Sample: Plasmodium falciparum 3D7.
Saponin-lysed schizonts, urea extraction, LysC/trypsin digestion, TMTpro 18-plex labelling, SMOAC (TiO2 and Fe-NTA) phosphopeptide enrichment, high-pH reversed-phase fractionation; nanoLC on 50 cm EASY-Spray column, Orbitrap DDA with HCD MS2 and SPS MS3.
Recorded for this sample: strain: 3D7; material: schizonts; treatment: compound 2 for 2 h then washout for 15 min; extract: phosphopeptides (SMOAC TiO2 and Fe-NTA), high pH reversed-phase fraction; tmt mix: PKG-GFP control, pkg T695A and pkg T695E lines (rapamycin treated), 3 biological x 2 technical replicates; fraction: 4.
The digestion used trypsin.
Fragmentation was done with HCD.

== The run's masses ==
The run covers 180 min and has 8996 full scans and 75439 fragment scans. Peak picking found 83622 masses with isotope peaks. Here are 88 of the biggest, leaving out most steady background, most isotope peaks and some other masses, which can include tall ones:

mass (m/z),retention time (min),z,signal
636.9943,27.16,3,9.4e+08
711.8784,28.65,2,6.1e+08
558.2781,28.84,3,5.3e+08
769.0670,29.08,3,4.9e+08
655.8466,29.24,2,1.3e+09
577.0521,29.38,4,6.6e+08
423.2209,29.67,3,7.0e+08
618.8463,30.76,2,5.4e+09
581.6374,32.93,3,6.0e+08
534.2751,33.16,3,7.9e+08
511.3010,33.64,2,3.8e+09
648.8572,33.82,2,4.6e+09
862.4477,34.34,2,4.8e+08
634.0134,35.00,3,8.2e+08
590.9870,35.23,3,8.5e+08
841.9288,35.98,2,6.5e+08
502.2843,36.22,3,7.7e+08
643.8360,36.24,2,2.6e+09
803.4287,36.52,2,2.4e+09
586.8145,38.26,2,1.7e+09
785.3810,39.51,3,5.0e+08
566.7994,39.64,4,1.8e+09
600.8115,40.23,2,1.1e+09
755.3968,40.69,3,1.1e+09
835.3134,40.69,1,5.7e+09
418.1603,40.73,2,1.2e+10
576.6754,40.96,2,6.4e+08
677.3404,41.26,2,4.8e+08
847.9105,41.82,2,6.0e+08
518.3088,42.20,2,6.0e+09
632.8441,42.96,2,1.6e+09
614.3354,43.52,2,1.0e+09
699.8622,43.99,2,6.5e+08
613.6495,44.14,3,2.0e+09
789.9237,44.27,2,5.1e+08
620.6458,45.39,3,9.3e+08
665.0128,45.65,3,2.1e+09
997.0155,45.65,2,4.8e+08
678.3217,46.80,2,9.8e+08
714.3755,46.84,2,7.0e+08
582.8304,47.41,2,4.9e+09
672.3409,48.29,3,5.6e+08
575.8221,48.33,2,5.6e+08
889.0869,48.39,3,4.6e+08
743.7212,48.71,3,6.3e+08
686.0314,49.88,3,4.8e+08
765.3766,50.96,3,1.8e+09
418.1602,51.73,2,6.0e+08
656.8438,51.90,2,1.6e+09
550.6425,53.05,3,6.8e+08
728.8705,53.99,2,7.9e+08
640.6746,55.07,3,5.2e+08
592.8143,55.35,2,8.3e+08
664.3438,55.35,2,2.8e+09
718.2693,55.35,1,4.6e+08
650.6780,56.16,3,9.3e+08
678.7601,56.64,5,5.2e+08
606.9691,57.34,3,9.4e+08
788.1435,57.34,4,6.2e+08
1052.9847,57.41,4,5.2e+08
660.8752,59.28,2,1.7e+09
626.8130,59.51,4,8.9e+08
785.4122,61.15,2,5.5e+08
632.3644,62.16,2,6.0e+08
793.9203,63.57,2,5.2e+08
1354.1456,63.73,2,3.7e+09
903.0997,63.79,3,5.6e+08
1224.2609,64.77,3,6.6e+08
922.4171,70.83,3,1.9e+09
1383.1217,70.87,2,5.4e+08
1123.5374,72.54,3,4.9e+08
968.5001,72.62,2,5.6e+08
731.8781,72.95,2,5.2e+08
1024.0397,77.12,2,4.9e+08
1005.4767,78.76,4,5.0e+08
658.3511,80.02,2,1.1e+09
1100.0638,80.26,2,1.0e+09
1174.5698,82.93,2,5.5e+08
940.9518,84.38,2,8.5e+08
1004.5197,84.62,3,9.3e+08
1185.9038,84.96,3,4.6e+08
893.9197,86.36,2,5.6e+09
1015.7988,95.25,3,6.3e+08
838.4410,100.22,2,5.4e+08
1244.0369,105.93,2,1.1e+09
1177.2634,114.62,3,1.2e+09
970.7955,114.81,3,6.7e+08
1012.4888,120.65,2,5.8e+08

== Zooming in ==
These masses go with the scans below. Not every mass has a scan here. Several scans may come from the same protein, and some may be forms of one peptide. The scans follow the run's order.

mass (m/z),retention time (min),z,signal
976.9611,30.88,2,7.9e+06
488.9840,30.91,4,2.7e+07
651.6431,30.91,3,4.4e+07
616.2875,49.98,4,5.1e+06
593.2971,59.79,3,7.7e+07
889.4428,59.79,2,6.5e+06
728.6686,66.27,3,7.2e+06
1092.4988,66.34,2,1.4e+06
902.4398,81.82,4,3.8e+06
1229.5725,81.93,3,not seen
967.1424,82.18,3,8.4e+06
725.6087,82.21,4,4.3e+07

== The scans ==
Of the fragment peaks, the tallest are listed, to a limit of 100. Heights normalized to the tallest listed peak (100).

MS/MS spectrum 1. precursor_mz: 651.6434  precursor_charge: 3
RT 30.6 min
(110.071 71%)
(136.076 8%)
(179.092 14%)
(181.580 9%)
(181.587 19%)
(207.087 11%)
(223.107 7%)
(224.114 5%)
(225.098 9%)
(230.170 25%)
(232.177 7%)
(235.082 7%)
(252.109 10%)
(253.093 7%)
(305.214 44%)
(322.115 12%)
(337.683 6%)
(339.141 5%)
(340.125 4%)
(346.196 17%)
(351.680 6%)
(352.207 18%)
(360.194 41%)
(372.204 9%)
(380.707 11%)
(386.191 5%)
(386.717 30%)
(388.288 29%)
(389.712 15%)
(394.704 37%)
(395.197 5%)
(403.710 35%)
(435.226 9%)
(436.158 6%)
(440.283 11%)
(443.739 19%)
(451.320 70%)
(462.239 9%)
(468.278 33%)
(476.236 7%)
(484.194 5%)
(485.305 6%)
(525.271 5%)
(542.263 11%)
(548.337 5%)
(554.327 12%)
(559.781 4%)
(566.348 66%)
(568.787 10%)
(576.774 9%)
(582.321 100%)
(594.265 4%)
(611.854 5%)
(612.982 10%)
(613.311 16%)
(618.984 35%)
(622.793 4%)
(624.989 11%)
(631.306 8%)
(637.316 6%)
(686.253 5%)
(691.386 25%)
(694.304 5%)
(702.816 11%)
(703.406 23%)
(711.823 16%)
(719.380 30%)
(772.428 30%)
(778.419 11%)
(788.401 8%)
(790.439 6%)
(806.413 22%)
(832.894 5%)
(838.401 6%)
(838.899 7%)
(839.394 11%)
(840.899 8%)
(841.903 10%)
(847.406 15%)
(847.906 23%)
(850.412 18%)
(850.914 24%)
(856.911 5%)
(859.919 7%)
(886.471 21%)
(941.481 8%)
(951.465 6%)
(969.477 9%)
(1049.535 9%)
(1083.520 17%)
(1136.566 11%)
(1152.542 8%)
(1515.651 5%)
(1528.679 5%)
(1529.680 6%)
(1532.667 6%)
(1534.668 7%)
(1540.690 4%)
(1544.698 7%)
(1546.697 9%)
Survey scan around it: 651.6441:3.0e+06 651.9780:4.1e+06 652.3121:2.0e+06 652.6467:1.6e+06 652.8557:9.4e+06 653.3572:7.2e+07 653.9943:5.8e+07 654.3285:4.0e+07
Assigned peaks:
- y1, 451.320
- y2, 566.348
- y3, 703.406
- y3²⁺, 352.207
- b1, 468.278
- b2, 582.321
- b3, 719.380
- b3²⁺, 360.194
- b4, 806.413
- b4²⁺, 403.710
- b5, 969.477
- b6, 1083.520
- b6²⁺, 542.263
- y2-H2O, 548.337
- y4-H3PO4, 772.428
- y4-H3PO4²⁺, 386.717
- y5-H3PO4, 886.471
- y5-H3PO4²⁺, 443.739
- y6-H3PO4, 1049.535
- y6-H3PO4²⁺, 525.271
- y7-H3PO4, 1136.566
- y7-H3PO4²⁺, 568.787
- y8-H3PO4²⁺, 637.316
- b3-NH3²⁺, 351.680
- b4-H2O, 788.401
- b4-H2O²⁺, 394.704
- b4-NH3²⁺, 395.197
- b5-H2O, 951.465
- b5-H2O²⁺, 476.236
- b7-H3PO4, 1152.542
- b7-H3PO4²⁺, 576.774
- b9-H3PO4²⁺, 702.816
- a1, 440.283
- a2, 554.327
- a3, 691.386
- a4, 778.419
- a5, 941.481
- precursor-H3PO4³⁺, 618.984
- internal HS-H2O, 207.087
- internal NH-CO, 224.114
- internal HS, 225.098
- internal NH, 252.109
- internal HD, 253.093
- internal NHS, 339.141
- Imm-H, 110.071
- Imm-Y, 136.076
- whole tag, 305.214
Call: (+304.21)-YNHSYNS(+79.97)HDK(+304.21), probability 99%
Protein: Malaria antigen (PF3D7_1325400, Q8IE65)

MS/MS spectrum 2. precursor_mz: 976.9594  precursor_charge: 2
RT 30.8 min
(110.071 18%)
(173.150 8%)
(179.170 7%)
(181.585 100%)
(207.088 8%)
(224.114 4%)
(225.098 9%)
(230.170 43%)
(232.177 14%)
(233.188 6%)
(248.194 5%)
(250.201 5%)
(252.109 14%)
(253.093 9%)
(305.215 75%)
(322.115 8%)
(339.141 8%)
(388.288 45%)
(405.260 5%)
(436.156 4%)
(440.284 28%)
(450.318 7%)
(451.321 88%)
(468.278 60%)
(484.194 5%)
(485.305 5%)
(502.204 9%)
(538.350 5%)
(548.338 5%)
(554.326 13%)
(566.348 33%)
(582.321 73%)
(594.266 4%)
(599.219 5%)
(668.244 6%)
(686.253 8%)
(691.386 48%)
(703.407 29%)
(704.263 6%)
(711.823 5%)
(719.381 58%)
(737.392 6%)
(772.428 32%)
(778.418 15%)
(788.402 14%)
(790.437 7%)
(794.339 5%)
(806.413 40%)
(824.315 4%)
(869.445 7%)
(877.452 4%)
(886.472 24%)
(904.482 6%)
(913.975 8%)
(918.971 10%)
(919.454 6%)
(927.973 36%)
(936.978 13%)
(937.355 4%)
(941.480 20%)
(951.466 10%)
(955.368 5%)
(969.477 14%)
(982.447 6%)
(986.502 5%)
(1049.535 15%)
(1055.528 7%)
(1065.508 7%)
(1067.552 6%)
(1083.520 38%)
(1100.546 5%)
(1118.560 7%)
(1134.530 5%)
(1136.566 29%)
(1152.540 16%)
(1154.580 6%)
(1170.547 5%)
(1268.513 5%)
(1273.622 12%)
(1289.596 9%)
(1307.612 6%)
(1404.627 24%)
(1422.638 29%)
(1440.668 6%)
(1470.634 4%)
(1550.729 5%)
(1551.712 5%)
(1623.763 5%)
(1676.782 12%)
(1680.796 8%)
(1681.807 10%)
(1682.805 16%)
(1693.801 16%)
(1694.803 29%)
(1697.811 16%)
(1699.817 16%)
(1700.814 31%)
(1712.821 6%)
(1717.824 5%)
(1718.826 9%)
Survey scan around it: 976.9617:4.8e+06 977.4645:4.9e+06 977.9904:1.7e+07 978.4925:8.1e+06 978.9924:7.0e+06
The same neutral mass as scan 1, at another charge and at about the same time. Recurring here: scan 1's b2, b3, b4, b5, b6, y1, y2 and y3.
Assigned peaks:
- y1, 451.321
- y2, 566.348
- y3, 703.407
- b1, 468.278
- b2, 582.321
- b3, 719.381
- b4, 806.413
- b5, 969.477
- b6, 1083.520
- y2-H2O, 548.338
- y4-H3PO4, 772.428
- y5-H3PO4, 886.472
- y6-H3PO4, 1049.535
- y7-H3PO4, 1136.566
- y8-H3PO4, 1273.622
- b4-H2O, 788.402
- b5-H2O, 951.466
- b6-H2O, 1065.508
- b7-H3PO4, 1152.540
- b8-H3PO4, 1289.596
- b9-H3PO4, 1404.627
- a1, 440.284
- a2, 554.326
- a3, 691.386
- a4, 778.418
- a5, 941.480
- a6, 1055.528
- precursor-H3PO4²⁺, 927.973
- internal HS-H2O, 207.088
- internal NH-CO, 224.114
- internal HS, 225.098
- internal NH, 252.109
- internal HD, 253.093
- internal NHS, 339.141
- internal NHSY, 502.204
- Imm-H, 110.071
- whole tag, 305.215
Call: (+304.21)-YNHSYNS(+79.97)HDK(+304.21), probability 99%
Protein: Malaria antigen (PF3D7_1325400, Q8IE65)

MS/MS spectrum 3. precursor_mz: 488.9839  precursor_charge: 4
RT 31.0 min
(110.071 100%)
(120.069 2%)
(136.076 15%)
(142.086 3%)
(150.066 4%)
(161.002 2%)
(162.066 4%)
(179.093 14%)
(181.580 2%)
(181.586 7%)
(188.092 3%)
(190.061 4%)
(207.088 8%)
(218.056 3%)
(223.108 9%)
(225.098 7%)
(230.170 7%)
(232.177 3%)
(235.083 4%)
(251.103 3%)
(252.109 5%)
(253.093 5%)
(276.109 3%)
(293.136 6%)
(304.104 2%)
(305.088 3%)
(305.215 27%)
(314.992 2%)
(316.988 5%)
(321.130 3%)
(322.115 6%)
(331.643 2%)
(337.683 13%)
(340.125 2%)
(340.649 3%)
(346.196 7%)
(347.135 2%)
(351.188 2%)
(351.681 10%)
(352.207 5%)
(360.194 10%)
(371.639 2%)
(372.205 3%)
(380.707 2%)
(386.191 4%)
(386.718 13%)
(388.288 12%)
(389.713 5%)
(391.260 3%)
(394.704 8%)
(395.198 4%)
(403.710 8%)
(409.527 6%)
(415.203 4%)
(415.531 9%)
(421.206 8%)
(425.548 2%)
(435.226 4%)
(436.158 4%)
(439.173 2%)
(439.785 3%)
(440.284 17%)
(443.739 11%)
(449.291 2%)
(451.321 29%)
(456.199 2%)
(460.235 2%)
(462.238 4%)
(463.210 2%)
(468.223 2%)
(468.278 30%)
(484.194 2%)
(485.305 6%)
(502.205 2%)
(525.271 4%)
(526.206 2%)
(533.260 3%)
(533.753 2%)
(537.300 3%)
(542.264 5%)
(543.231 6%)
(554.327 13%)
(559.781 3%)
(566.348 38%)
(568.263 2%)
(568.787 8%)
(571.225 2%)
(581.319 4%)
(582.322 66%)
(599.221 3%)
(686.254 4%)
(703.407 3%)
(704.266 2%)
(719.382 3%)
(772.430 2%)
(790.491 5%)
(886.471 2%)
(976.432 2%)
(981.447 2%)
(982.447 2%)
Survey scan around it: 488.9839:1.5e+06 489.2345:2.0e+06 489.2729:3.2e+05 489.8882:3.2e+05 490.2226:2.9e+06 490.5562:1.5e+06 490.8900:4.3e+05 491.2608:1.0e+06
The same neutral mass as scan 1, at another charge and at about the same time. Shared peaks include scan 1's b3, b3²⁺, b4²⁺, b6²⁺, y1, y2, y3 and y3²⁺.
Assigned peaks:
- y1, 451.321
- y2, 566.348
- y3, 703.407
- y3²⁺, 352.207
- b1, 468.278
- b2, 582.322
- b3, 719.382
- b3²⁺, 360.194
- b4²⁺, 403.710
- b6²⁺, 542.264
- y4-H3PO4, 772.430
- y4-H3PO4²⁺, 386.718
- y5-H3PO4, 886.471
- y5-H3PO4²⁺, 443.739
- y6-H3PO4²⁺, 525.271
- y7-H3PO4²⁺, 568.787
- b3-H2O²⁺, 351.188
- b3-NH3²⁺, 351.681
- b4-H2O²⁺, 394.704
- b4-NH3²⁺, 395.198
- b6-H2O²⁺, 533.260
- b6-NH3²⁺, 533.753
- a1, 440.284
- a2, 554.327
- internal HS-H2O, 207.088
- internal SY-CO, 223.108
- internal HS, 225.098
- internal SY, 251.103
- internal NH, 252.109
- internal HD, 253.093
- internal NHSY, 502.205
- Imm-H, 110.071
- Imm-Y, 136.076
- whole tag, 305.215
Call: (+304.21)-YNHSYNS(+79.97)HDK(+304.21), probability 99%
Protein: Malaria antigen (PF3D7_1325400, Q8IE65)

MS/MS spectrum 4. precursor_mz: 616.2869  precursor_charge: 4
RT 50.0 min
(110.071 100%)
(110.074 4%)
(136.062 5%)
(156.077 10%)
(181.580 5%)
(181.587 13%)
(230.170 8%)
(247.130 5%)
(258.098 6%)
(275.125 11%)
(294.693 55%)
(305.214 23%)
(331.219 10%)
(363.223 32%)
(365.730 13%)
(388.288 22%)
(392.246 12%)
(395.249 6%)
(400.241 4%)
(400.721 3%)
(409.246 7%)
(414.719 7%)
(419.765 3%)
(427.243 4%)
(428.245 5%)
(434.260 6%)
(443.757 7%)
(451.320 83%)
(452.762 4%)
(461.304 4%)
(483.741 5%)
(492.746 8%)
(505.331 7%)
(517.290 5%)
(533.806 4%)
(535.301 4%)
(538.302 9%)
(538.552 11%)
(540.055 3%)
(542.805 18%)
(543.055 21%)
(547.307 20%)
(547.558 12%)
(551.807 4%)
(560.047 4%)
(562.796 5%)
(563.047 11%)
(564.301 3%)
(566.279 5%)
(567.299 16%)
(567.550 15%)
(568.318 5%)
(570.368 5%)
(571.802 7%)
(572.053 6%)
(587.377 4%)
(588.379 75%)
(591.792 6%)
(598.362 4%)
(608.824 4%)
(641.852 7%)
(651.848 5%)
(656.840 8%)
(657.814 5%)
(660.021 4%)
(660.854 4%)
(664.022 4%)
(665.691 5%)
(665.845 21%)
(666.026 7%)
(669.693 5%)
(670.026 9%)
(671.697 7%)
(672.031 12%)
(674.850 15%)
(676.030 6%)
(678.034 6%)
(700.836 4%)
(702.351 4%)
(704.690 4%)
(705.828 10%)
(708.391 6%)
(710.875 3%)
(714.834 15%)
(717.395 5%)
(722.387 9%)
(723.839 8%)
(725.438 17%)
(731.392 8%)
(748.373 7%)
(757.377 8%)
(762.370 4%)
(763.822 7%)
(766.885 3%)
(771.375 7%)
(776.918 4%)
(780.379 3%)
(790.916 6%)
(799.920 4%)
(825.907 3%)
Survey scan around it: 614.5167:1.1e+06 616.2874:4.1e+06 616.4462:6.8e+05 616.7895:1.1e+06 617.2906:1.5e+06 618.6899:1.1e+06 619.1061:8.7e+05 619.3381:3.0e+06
Assigned peaks:
- y1, 451.320
- y2, 588.379
- y2²⁺, 294.693
- y3, 725.438
- y3²⁺, 363.223
- y4²⁺, 419.765
- y6²⁺, 533.806
- b1, 392.246
- b2, 505.331
- b3²⁺, 331.219
- b4²⁺, 414.719
- y2-H2O, 570.368
- y7-H3PO4²⁺, 568.318
- y8-H3PO4²⁺, 641.852
- b4-H3PO4²⁺, 365.730
- b5-H3PO4²⁺, 409.246
- b6-H3PO4²⁺, 492.746
- b7-H3PO4²⁺, 566.279
- b10-H3PO4²⁺, 763.822
- precursor-H3PO4⁴⁺, 591.792
- internal HH-CO, 247.130
- internal HH, 275.125
- Imm-H, 110.071
- whole tag, 305.214
Call: (+304.21)-SIRS(+79.97)SS(+79.97)FS(+79.97)NNIHHK(+304.21), probability 90%; (+304.21)-SIRS(+79.97)S(+79.97)SFS(+79.97)NNIHHK(+304.21), probability 5%
Positional isomers that this scan does not fully resolve.
Protein: Malaria antigen (PF3D7_1325400, Q8IE65)

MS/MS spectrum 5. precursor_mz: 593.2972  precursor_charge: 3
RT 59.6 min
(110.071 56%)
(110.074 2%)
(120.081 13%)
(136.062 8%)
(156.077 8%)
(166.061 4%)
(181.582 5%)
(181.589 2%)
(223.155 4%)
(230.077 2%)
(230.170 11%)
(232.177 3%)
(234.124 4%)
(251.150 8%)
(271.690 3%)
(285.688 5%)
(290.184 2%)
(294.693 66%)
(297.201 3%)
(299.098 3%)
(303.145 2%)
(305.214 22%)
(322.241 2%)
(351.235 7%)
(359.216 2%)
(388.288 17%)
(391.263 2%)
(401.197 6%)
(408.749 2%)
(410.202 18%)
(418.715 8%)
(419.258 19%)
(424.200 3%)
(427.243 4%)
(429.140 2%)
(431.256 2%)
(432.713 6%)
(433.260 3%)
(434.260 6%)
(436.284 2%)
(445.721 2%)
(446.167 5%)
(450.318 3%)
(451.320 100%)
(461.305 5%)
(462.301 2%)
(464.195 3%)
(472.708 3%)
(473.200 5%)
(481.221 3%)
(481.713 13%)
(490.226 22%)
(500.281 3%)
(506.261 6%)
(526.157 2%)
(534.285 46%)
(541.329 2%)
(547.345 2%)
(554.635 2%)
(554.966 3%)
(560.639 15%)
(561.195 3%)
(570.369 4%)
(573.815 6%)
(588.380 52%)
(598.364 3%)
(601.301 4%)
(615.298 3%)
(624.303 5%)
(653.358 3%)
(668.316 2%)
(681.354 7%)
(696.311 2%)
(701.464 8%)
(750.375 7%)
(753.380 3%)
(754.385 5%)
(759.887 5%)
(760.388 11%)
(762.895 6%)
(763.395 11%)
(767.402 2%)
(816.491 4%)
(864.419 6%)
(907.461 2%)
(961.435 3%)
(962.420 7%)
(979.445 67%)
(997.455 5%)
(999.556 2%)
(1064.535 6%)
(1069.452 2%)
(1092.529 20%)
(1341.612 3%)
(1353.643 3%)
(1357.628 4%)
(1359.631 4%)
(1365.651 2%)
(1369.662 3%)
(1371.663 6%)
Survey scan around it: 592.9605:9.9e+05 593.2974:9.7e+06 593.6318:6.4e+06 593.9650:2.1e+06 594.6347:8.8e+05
Assigned peaks:
- y1, 451.320
- y2, 588.380
- y2²⁺, 294.693
- y3, 701.464
- y3²⁺, 351.235
- y4, 816.491
- y4²⁺, 408.749
- y8, 1359.631
- b1, 419.258
- b2, 534.285
- b3, 681.354
- y2-H2O, 570.369
- y6-H3PO4, 999.556
- y6-H3PO4²⁺, 500.281
- y7-H3PO4²⁺, 573.815
- y8-H2O, 1341.612
- b4-H3PO4, 750.375
- b5-H3PO4, 864.419
- b6-H3PO4, 979.445
- b7-H3PO4, 1092.529
- b8-H3PO4²⁺, 615.298
- a1, 391.263
- a3, 653.358
- precursor-H3PO4³⁺, 560.639
- internal LH-CO, 223.155
- internal ND, 230.077
- internal LH, 251.150
- Imm-H, 110.071
- Imm-F, 120.081
- whole tag, 305.214
Call: (+304.21)-NDFS(+79.97)NDLHK(+304.21), probability 99%
Protein: Malaria antigen (PF3D7_1325400, Q8IE65)

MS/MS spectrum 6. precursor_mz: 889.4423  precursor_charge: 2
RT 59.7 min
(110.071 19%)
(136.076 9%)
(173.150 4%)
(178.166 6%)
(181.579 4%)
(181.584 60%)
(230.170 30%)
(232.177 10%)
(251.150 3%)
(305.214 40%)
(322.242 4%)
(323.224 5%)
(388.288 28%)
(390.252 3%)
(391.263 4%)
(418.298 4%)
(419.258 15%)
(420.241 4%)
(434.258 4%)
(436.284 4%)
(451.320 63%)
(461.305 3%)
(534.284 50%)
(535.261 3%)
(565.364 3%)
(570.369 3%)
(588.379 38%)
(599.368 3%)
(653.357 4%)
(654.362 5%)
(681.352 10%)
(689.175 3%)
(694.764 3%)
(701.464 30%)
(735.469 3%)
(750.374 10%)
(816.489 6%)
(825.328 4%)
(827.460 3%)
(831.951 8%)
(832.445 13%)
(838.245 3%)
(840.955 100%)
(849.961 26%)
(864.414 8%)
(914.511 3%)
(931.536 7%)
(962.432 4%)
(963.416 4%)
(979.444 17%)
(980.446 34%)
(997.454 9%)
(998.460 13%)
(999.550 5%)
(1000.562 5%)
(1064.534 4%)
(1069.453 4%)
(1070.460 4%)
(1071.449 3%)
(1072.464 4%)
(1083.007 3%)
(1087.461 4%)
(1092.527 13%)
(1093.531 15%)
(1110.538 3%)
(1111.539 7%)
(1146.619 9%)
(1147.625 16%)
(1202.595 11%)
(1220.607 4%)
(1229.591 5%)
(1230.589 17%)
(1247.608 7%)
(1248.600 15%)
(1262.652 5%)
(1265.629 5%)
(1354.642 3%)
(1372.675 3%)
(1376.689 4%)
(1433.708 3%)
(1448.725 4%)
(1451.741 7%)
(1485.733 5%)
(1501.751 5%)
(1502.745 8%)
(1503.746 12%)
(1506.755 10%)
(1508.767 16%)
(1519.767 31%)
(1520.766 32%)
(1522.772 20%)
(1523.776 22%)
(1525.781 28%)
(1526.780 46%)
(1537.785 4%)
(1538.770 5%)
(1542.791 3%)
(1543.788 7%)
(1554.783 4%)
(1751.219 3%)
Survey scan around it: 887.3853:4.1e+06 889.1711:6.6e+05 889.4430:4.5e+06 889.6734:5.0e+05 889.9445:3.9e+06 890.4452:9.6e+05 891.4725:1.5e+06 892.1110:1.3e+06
Same neutral mass as scan 5, at another charge and at about the same time. The peaks in common include that scan's b1, b2, b3, y1, y2, y3 and y4.
Assigned peaks:
- y1, 451.320
- y2, 588.379
- y3, 701.464
- y4, 816.489
- b1, 419.258
- b2, 534.284
- b3, 681.352
- y2-H2O, 570.369
- y6-H3PO4, 999.550
- y7-H3PO4, 1146.619
- b4-H3PO4, 750.374
- b5-H3PO4, 864.414
- b6-H3PO4, 979.444
- b7-H3PO4, 1092.527
- b8-H3PO4, 1229.591
- a1, 391.263
- a3, 653.357
- Imm-H, 110.071
- whole tag, 305.214
- y6-H3PO4 isotope, 1000.562
- b7-H3PO4 isotope, 1093.531
Call: (+304.21)-NDFS(+79.97)NDLHK(+304.21), probability 99%
Protein: Malaria antigen (PF3D7_1325400, Q8IE65)

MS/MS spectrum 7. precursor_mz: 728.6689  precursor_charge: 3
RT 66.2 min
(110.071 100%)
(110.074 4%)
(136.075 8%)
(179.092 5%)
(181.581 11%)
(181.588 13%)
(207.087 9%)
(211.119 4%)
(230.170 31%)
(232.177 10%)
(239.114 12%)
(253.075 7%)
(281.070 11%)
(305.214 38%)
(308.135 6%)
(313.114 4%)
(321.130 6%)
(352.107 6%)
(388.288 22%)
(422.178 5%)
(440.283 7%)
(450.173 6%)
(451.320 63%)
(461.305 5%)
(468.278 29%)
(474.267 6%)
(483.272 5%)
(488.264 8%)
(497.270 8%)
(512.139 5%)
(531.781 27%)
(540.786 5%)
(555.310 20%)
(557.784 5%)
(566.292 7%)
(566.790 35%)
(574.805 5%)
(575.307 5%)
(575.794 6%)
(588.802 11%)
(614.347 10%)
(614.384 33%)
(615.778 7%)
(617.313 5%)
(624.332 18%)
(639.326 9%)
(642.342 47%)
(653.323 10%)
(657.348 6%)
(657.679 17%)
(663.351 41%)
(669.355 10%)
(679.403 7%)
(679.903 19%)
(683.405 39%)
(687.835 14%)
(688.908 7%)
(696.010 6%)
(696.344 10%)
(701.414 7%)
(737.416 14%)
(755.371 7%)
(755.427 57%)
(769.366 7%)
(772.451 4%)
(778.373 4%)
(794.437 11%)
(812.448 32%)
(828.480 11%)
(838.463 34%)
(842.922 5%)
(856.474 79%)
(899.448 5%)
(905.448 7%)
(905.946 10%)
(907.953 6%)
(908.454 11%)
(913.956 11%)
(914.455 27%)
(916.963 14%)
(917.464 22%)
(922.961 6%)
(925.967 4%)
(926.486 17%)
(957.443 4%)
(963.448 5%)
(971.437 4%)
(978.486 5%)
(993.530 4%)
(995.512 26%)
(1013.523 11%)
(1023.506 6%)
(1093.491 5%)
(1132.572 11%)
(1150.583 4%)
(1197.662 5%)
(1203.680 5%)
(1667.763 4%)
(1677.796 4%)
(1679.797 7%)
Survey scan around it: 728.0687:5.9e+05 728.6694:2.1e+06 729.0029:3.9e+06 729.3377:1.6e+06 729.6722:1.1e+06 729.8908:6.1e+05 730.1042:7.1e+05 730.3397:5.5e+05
Assigned peaks:
- y1, 451.320
- y2, 614.384
- b1, 468.278
- b2, 555.310
- b3, 642.342
- b4, 755.427
- b5, 856.474
- b6, 993.530
- b6²⁺, 497.270
- y3-H3PO4, 683.405
- y4-H3PO4, 812.448
- y5-H3PO4, 926.486
- y6-H3PO4, 1093.491
- y7-H3PO4²⁺, 615.778
- b3-H2O, 624.332
- b4-H2O, 737.416
- b5-H2O, 838.463
- b6-H2O²⁺, 488.264
- b7-H3PO4²⁺, 531.781
- b8-H3PO4²⁺, 588.802
- b9-H3PO4²⁺, 653.323
- a1, 440.283
- a3, 614.347
- a5, 828.480
- precursor-H3PO4³⁺, 696.010
- internal TH-CO, 211.119
- internal TH, 239.114
- Imm-H, 110.071
- Imm-Y, 136.075
- whole tag, 305.214
- precursor-H3PO4³⁺ isotope, 696.344
Call: (+304.21)-YSSLTHS(+79.97)NES(+79.97)YK(+304.21), probability 99%
Protein: Malaria antigen (PF3D7_1325400, Q8IE65)

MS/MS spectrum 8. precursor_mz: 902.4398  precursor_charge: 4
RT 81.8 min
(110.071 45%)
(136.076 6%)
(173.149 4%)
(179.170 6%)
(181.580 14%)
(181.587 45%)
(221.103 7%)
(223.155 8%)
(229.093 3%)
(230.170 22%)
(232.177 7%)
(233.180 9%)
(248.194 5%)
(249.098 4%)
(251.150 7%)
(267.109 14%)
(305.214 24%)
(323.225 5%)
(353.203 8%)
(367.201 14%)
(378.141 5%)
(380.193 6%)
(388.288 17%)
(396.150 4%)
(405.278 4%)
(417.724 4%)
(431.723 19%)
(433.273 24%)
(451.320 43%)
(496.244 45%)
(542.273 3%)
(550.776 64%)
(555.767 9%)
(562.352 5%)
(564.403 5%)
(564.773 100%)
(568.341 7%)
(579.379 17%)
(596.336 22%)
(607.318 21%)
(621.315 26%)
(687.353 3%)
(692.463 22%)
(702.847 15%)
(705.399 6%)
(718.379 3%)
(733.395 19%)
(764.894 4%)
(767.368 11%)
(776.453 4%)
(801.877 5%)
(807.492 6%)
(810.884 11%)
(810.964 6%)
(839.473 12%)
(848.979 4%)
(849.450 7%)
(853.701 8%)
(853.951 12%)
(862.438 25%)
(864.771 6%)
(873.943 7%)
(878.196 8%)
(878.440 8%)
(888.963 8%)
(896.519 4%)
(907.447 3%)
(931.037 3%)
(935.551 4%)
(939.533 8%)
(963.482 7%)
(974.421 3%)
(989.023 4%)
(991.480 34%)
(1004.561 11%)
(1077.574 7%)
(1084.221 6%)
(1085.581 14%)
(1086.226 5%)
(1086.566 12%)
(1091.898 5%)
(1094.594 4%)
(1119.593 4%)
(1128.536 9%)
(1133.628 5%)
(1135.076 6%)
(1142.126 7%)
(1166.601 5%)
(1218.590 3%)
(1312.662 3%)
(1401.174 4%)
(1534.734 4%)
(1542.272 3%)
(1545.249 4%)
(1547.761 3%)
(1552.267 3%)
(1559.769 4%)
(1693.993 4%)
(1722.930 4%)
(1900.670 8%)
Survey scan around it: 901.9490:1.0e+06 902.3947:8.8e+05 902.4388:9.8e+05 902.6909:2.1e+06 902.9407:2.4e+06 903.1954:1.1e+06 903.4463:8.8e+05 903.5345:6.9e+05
Assigned peaks:
- y1, 451.320
- y2, 579.379
- y3, 692.463
- y4, 807.492
- y5, 935.551
- b1, 433.273
- b2, 596.336
- b3, 733.395
- b3²⁺, 367.201
- b4, 862.438
- b4²⁺, 431.723
- b5, 991.480
- b5²⁺, 496.244
- b6, 1128.536
- b6²⁺, 564.773
- b7²⁺, 621.315
- b8²⁺, 702.847
- b9²⁺, 767.368
- b10²⁺, 810.884
- y2-NH3, 562.352
- y6-H3PO4, 1004.561
- y7-H3PO4, 1119.593
- y8-H3PO4²⁺, 776.453
- b6-H2O²⁺, 555.767
- b10-H2O²⁺, 801.877
- a1, 405.278
- a2, 568.341
- a3, 705.399
- a5, 963.482
- internal HI-CO, 223.155
- internal HE-H2O, 249.098
- internal HI, 251.150
- internal HE, 267.109
- internal HEE-H2O, 378.141
- internal EHI, 380.193
- internal HEE, 396.150
- Imm-H, 110.071
- Imm-Y, 136.076
- whole tag, 305.214
Call: (+304.21)-QYHEEHIYESLGS(+79.97)K(+304.21)DS(+79.97)QDLQK(+304.21), probability 70%; (+304.21)-QYHEEHIYES(+79.97)LGSK(+304.21)DS(+79.97)QDLQK(+304.21), probability 30%
Positional isomers that this scan does not fully resolve.
Protein: Malaria antigen (PF3D7_1325400, Q8IE65)

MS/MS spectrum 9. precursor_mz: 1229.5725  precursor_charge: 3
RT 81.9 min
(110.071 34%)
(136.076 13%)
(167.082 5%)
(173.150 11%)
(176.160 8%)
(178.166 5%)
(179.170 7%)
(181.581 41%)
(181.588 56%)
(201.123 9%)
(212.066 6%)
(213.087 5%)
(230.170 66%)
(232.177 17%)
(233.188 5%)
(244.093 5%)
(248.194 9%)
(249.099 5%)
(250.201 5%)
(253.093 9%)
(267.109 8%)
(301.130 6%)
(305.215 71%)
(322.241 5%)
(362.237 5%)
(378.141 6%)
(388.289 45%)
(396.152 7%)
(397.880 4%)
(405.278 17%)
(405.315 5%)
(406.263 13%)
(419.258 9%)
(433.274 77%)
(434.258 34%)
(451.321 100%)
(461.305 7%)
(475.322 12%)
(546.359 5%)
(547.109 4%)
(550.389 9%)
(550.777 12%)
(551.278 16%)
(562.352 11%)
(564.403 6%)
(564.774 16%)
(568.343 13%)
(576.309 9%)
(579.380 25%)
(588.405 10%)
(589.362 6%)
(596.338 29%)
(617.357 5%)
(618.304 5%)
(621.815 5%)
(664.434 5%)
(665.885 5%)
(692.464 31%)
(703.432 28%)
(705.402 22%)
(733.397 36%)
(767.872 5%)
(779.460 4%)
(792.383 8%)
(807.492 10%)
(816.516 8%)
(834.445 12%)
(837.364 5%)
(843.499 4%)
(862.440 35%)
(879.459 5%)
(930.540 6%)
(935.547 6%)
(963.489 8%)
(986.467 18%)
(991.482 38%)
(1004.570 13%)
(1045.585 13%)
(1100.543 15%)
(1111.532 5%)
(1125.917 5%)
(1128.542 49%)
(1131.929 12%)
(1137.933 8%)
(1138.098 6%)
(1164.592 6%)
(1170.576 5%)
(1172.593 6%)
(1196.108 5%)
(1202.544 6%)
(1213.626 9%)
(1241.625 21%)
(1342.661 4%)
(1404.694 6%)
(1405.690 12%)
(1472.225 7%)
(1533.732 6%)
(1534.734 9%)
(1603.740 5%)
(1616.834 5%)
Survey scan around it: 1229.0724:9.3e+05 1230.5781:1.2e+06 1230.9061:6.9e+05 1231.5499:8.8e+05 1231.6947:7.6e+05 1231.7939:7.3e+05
Assigned peaks:
- y1, 451.321
- y2, 579.380
- y3, 692.464
- y4, 807.492
- y5, 935.547
- b1, 433.274
- b2, 596.338
- b3, 733.397
- b4, 862.440
- b5, 991.482
- b6, 1128.542
- b6²⁺, 564.774
- b7, 1241.625
- b8, 1404.694
- b9, 1533.732
- y2-NH3, 562.352
- y6-H3PO4, 1004.570
- a1, 405.278
- a2, 568.343
- a3, 705.402
- a4, 834.445
- a5, 963.489
- a6, 1100.543
- a7, 1213.626
- internal QD, 244.093
- internal HE-H2O, 249.099
- internal HE, 267.109
- internal YH, 301.130
- internal HEE-H2O, 378.141
- internal HEE, 396.152
- Imm-H, 110.071
- Imm-Y, 136.076
- whole tag, 305.215
- b9 isotope, 1534.734
Call: (+304.21)-QYHEEHIYES(+79.97)LGS(+79.97)K(+304.21)DS(+79.97)QDLQK(+304.21), probability 80%; something unlisted, probability 20%
Protein: Malaria antigen (PF3D7_1325400, Q8IE65), if the peptide is right

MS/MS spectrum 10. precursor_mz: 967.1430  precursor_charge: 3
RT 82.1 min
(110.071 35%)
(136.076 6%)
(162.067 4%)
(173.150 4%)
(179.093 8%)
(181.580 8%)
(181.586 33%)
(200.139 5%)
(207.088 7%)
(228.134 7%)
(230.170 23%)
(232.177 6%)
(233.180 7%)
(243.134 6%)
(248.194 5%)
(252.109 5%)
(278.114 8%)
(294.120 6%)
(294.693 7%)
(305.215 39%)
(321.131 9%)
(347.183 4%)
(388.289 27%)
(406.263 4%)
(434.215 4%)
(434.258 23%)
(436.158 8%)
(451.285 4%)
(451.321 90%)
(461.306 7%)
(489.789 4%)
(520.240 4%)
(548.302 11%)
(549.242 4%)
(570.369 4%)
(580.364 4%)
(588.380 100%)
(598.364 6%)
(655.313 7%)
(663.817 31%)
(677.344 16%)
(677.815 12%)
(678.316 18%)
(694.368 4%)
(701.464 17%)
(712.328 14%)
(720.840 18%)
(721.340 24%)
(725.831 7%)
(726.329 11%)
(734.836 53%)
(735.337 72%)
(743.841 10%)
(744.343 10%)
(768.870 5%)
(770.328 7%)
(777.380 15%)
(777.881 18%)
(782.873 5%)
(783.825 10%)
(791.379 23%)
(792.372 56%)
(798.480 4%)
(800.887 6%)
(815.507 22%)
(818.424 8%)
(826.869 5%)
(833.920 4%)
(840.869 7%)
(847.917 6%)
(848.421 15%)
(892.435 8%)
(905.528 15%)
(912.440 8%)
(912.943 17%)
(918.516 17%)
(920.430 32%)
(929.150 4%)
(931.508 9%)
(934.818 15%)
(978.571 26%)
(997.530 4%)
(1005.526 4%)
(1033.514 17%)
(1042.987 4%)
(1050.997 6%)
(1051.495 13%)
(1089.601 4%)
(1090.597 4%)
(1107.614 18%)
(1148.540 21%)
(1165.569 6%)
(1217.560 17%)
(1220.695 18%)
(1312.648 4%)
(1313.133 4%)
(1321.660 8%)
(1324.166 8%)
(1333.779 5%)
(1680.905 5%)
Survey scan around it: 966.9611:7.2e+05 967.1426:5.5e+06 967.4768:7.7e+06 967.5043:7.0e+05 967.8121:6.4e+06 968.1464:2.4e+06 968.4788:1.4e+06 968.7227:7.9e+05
Assigned peaks:
- y1, 451.321
- y2, 588.380
- y2²⁺, 294.693
- y3, 701.464
- y4, 815.507
- y5, 978.571
- y5²⁺, 489.789
- y6, 1107.614
- y7, 1220.695
- y8, 1333.779
- b1, 434.258
- b2, 548.302
- b3, 677.344
- b4, 792.372
- b5, 920.430
- b6, 1033.514
- b7, 1148.540
- b10²⁺, 783.825
- y2-H2O, 570.369
- y4-NH3, 798.480
- y6-H2O, 1089.601
- y6-NH3, 1090.597
- b8-H3PO4, 1217.560
- b9-H3PO4²⁺, 677.815
- b10-H3PO4²⁺, 734.836
- b11-H3PO4²⁺, 791.379
- b12-H3PO4²⁺, 847.917
- b13-H3PO4²⁺, 912.440
- b15-H3PO4²⁺, 1050.997
- a1, 406.263
- a5, 892.435
- internal NI-CO, 200.139
- internal NI, 228.134
- internal LE, 243.134
- internal HN, 252.109
- internal YN, 278.114
- internal LEYN, 520.240
- Imm-H, 110.071
- Imm-Y, 136.076
- whole tag, 305.215
- b9-H3PO4²⁺ isotope, 678.316
- b10-H3PO4²⁺ isotope, 735.337
- b13-H3PO4²⁺ isotope, 912.943
- b15-H3PO4²⁺ isotope, 1051.495
Call: (+304.21)-ENEDQLDS(+79.97)HNILEYNIHK(+304.21), probability 99%
Protein: Malaria antigen (PF3D7_1325400, Q8IE65)

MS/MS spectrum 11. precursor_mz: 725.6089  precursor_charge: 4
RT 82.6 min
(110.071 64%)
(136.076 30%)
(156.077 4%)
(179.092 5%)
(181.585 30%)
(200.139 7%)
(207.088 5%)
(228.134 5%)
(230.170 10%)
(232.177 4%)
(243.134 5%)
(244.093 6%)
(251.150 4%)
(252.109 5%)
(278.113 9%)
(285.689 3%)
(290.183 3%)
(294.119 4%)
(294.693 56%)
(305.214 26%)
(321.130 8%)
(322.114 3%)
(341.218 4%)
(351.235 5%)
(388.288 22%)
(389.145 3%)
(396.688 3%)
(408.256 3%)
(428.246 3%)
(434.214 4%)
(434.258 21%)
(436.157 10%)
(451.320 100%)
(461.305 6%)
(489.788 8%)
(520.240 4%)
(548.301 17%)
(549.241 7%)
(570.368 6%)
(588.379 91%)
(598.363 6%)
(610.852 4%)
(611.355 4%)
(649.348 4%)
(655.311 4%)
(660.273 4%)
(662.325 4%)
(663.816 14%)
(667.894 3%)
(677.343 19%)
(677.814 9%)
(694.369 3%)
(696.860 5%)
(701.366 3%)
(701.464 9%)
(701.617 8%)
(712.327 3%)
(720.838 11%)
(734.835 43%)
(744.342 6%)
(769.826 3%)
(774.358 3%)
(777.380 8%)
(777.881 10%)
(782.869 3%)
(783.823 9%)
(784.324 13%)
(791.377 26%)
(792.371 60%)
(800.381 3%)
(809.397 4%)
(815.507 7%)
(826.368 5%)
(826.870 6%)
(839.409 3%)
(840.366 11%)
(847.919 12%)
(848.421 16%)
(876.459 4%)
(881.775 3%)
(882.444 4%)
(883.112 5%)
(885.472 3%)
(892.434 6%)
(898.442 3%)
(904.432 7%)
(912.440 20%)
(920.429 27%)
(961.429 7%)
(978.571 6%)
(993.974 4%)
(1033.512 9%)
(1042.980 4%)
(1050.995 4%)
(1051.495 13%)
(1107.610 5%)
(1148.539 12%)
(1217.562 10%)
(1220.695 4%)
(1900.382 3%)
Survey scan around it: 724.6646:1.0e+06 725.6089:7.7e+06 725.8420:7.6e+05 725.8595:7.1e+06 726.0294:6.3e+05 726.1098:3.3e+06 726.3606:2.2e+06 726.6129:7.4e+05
The same neutral mass as scan 10, in a different charge state and at about the same time. The peaks in common include scan 10's y2, y2²⁺, y3, y4, y5, y5²⁺, y6 and y7.
Assigned peaks:
- y1, 451.320
- y2, 588.379
- y2²⁺, 294.693
- y3, 701.464
- y3²⁺, 351.235
- y4, 815.507
- y4²⁺, 408.256
- y5, 978.571
- y5²⁺, 489.788
- y6, 1107.610
- y7, 1220.695
- y7²⁺, 610.852
- b1, 434.258
- b2, 548.301
- b3, 677.343
- b4, 792.371
- b5, 920.429
- b6, 1033.512
- b7, 1148.539
- b10²⁺, 783.823
- b11²⁺, 840.366
- b13²⁺, 961.429
- y2-H2O, 570.368
- b4-H2O, 774.358
- b8-H3PO4, 1217.562
- b9-H3PO4²⁺, 677.814
- b10-H3PO4²⁺, 734.835
- b11-H3PO4²⁺, 791.377
- b12-H3PO4²⁺, 847.919
- b13-H3PO4²⁺, 912.440
- b14-H3PO4²⁺, 993.974
- b15-H3PO4²⁺, 1050.995
- a3, 649.348
- a5, 892.434
- internal NI-CO, 200.139
- internal NI, 228.134
- internal LE, 243.134
- internal NE, 244.093
- internal IH, 251.150
- internal HN, 252.109
- internal YN, 278.113
- internal NIL, 341.218
- internal LEYN, 520.240
- Imm-H, 110.071
- Imm-Y, 136.076
- whole tag, 305.214
- y7²⁺ isotope, 611.355
- b10²⁺ isotope, 784.324
- b12-H3PO4²⁺ isotope, 848.421
Call: (+304.21)-ENEDQLDS(+79.97)HNILEYNIHK(+304.21), probability 99%
Protein: Malaria antigen (PF3D7_1325400, Q8IE65)

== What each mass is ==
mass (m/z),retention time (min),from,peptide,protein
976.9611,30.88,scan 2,(+304.21)-YNHSYNS(+79.97)HDK(+304.21),Malaria antigen (Q8IE65)
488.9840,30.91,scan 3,(+304.21)-YNHSYNS(+79.97)HDK(+304.21),Malaria antigen (Q8IE65)
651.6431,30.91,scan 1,(+304.21)-YNHSYNS(+79.97)HDK(+304.21),Malaria antigen (Q8IE65)
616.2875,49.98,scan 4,(+304.21)-SIRS(+79.97)SS(+79.97)FS(+79.97)NNIHHK(+304.21) (site uncertain),Malaria antigen (Q8IE65)
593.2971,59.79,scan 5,(+304.21)-NDFS(+79.97)NDLHK(+304.21),Malaria antigen (Q8IE65)
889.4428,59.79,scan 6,(+304.21)-NDFS(+79.97)NDLHK(+304.21),Malaria antigen (Q8IE65)
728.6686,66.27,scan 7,(+304.21)-YSSLTHS(+79.97)NES(+79.97)YK(+304.21),Malaria antigen (Q8IE65)
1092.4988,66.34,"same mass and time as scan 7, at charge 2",(+304.21)-YSSLTHS(+79.97)NES(+79.97)YK(+304.21),Malaria antigen (Q8IE65)
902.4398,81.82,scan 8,(+304.21)-QYHEEHIYESLGS(+79.97)K(+304.21)DS(+79.97)QDLQK(+304.21) (site uncertain),Malaria antigen (Q8IE65)
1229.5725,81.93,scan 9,(+304.21)-QYHEEHIYES(+79.97)LGS(+79.97)K(+304.21)DS(+79.97)QDLQK(+304.21) (uncertain),"Malaria antigen (Q8IE65), if the peptide is right"
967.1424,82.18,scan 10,(+304.21)-ENEDQLDS(+79.97)HNILEYNIHK(+304.21),Malaria antigen (Q8IE65)
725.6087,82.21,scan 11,(+304.21)-ENEDQLDS(+79.97)HNILEYNIHK(+304.21),Malaria antigen (Q8IE65)

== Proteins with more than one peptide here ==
- Scans 1, 2, 3, 4, 5, 6, 7, 8, 10 and 11: 6 peptides of Malaria antigen (PF3D7_1325400, Q8IE65). These scans cover residues 342-359, 361-372, 412-430, 651-664 and 685-705 of its 3519 residues. Scan 9 may belong here too.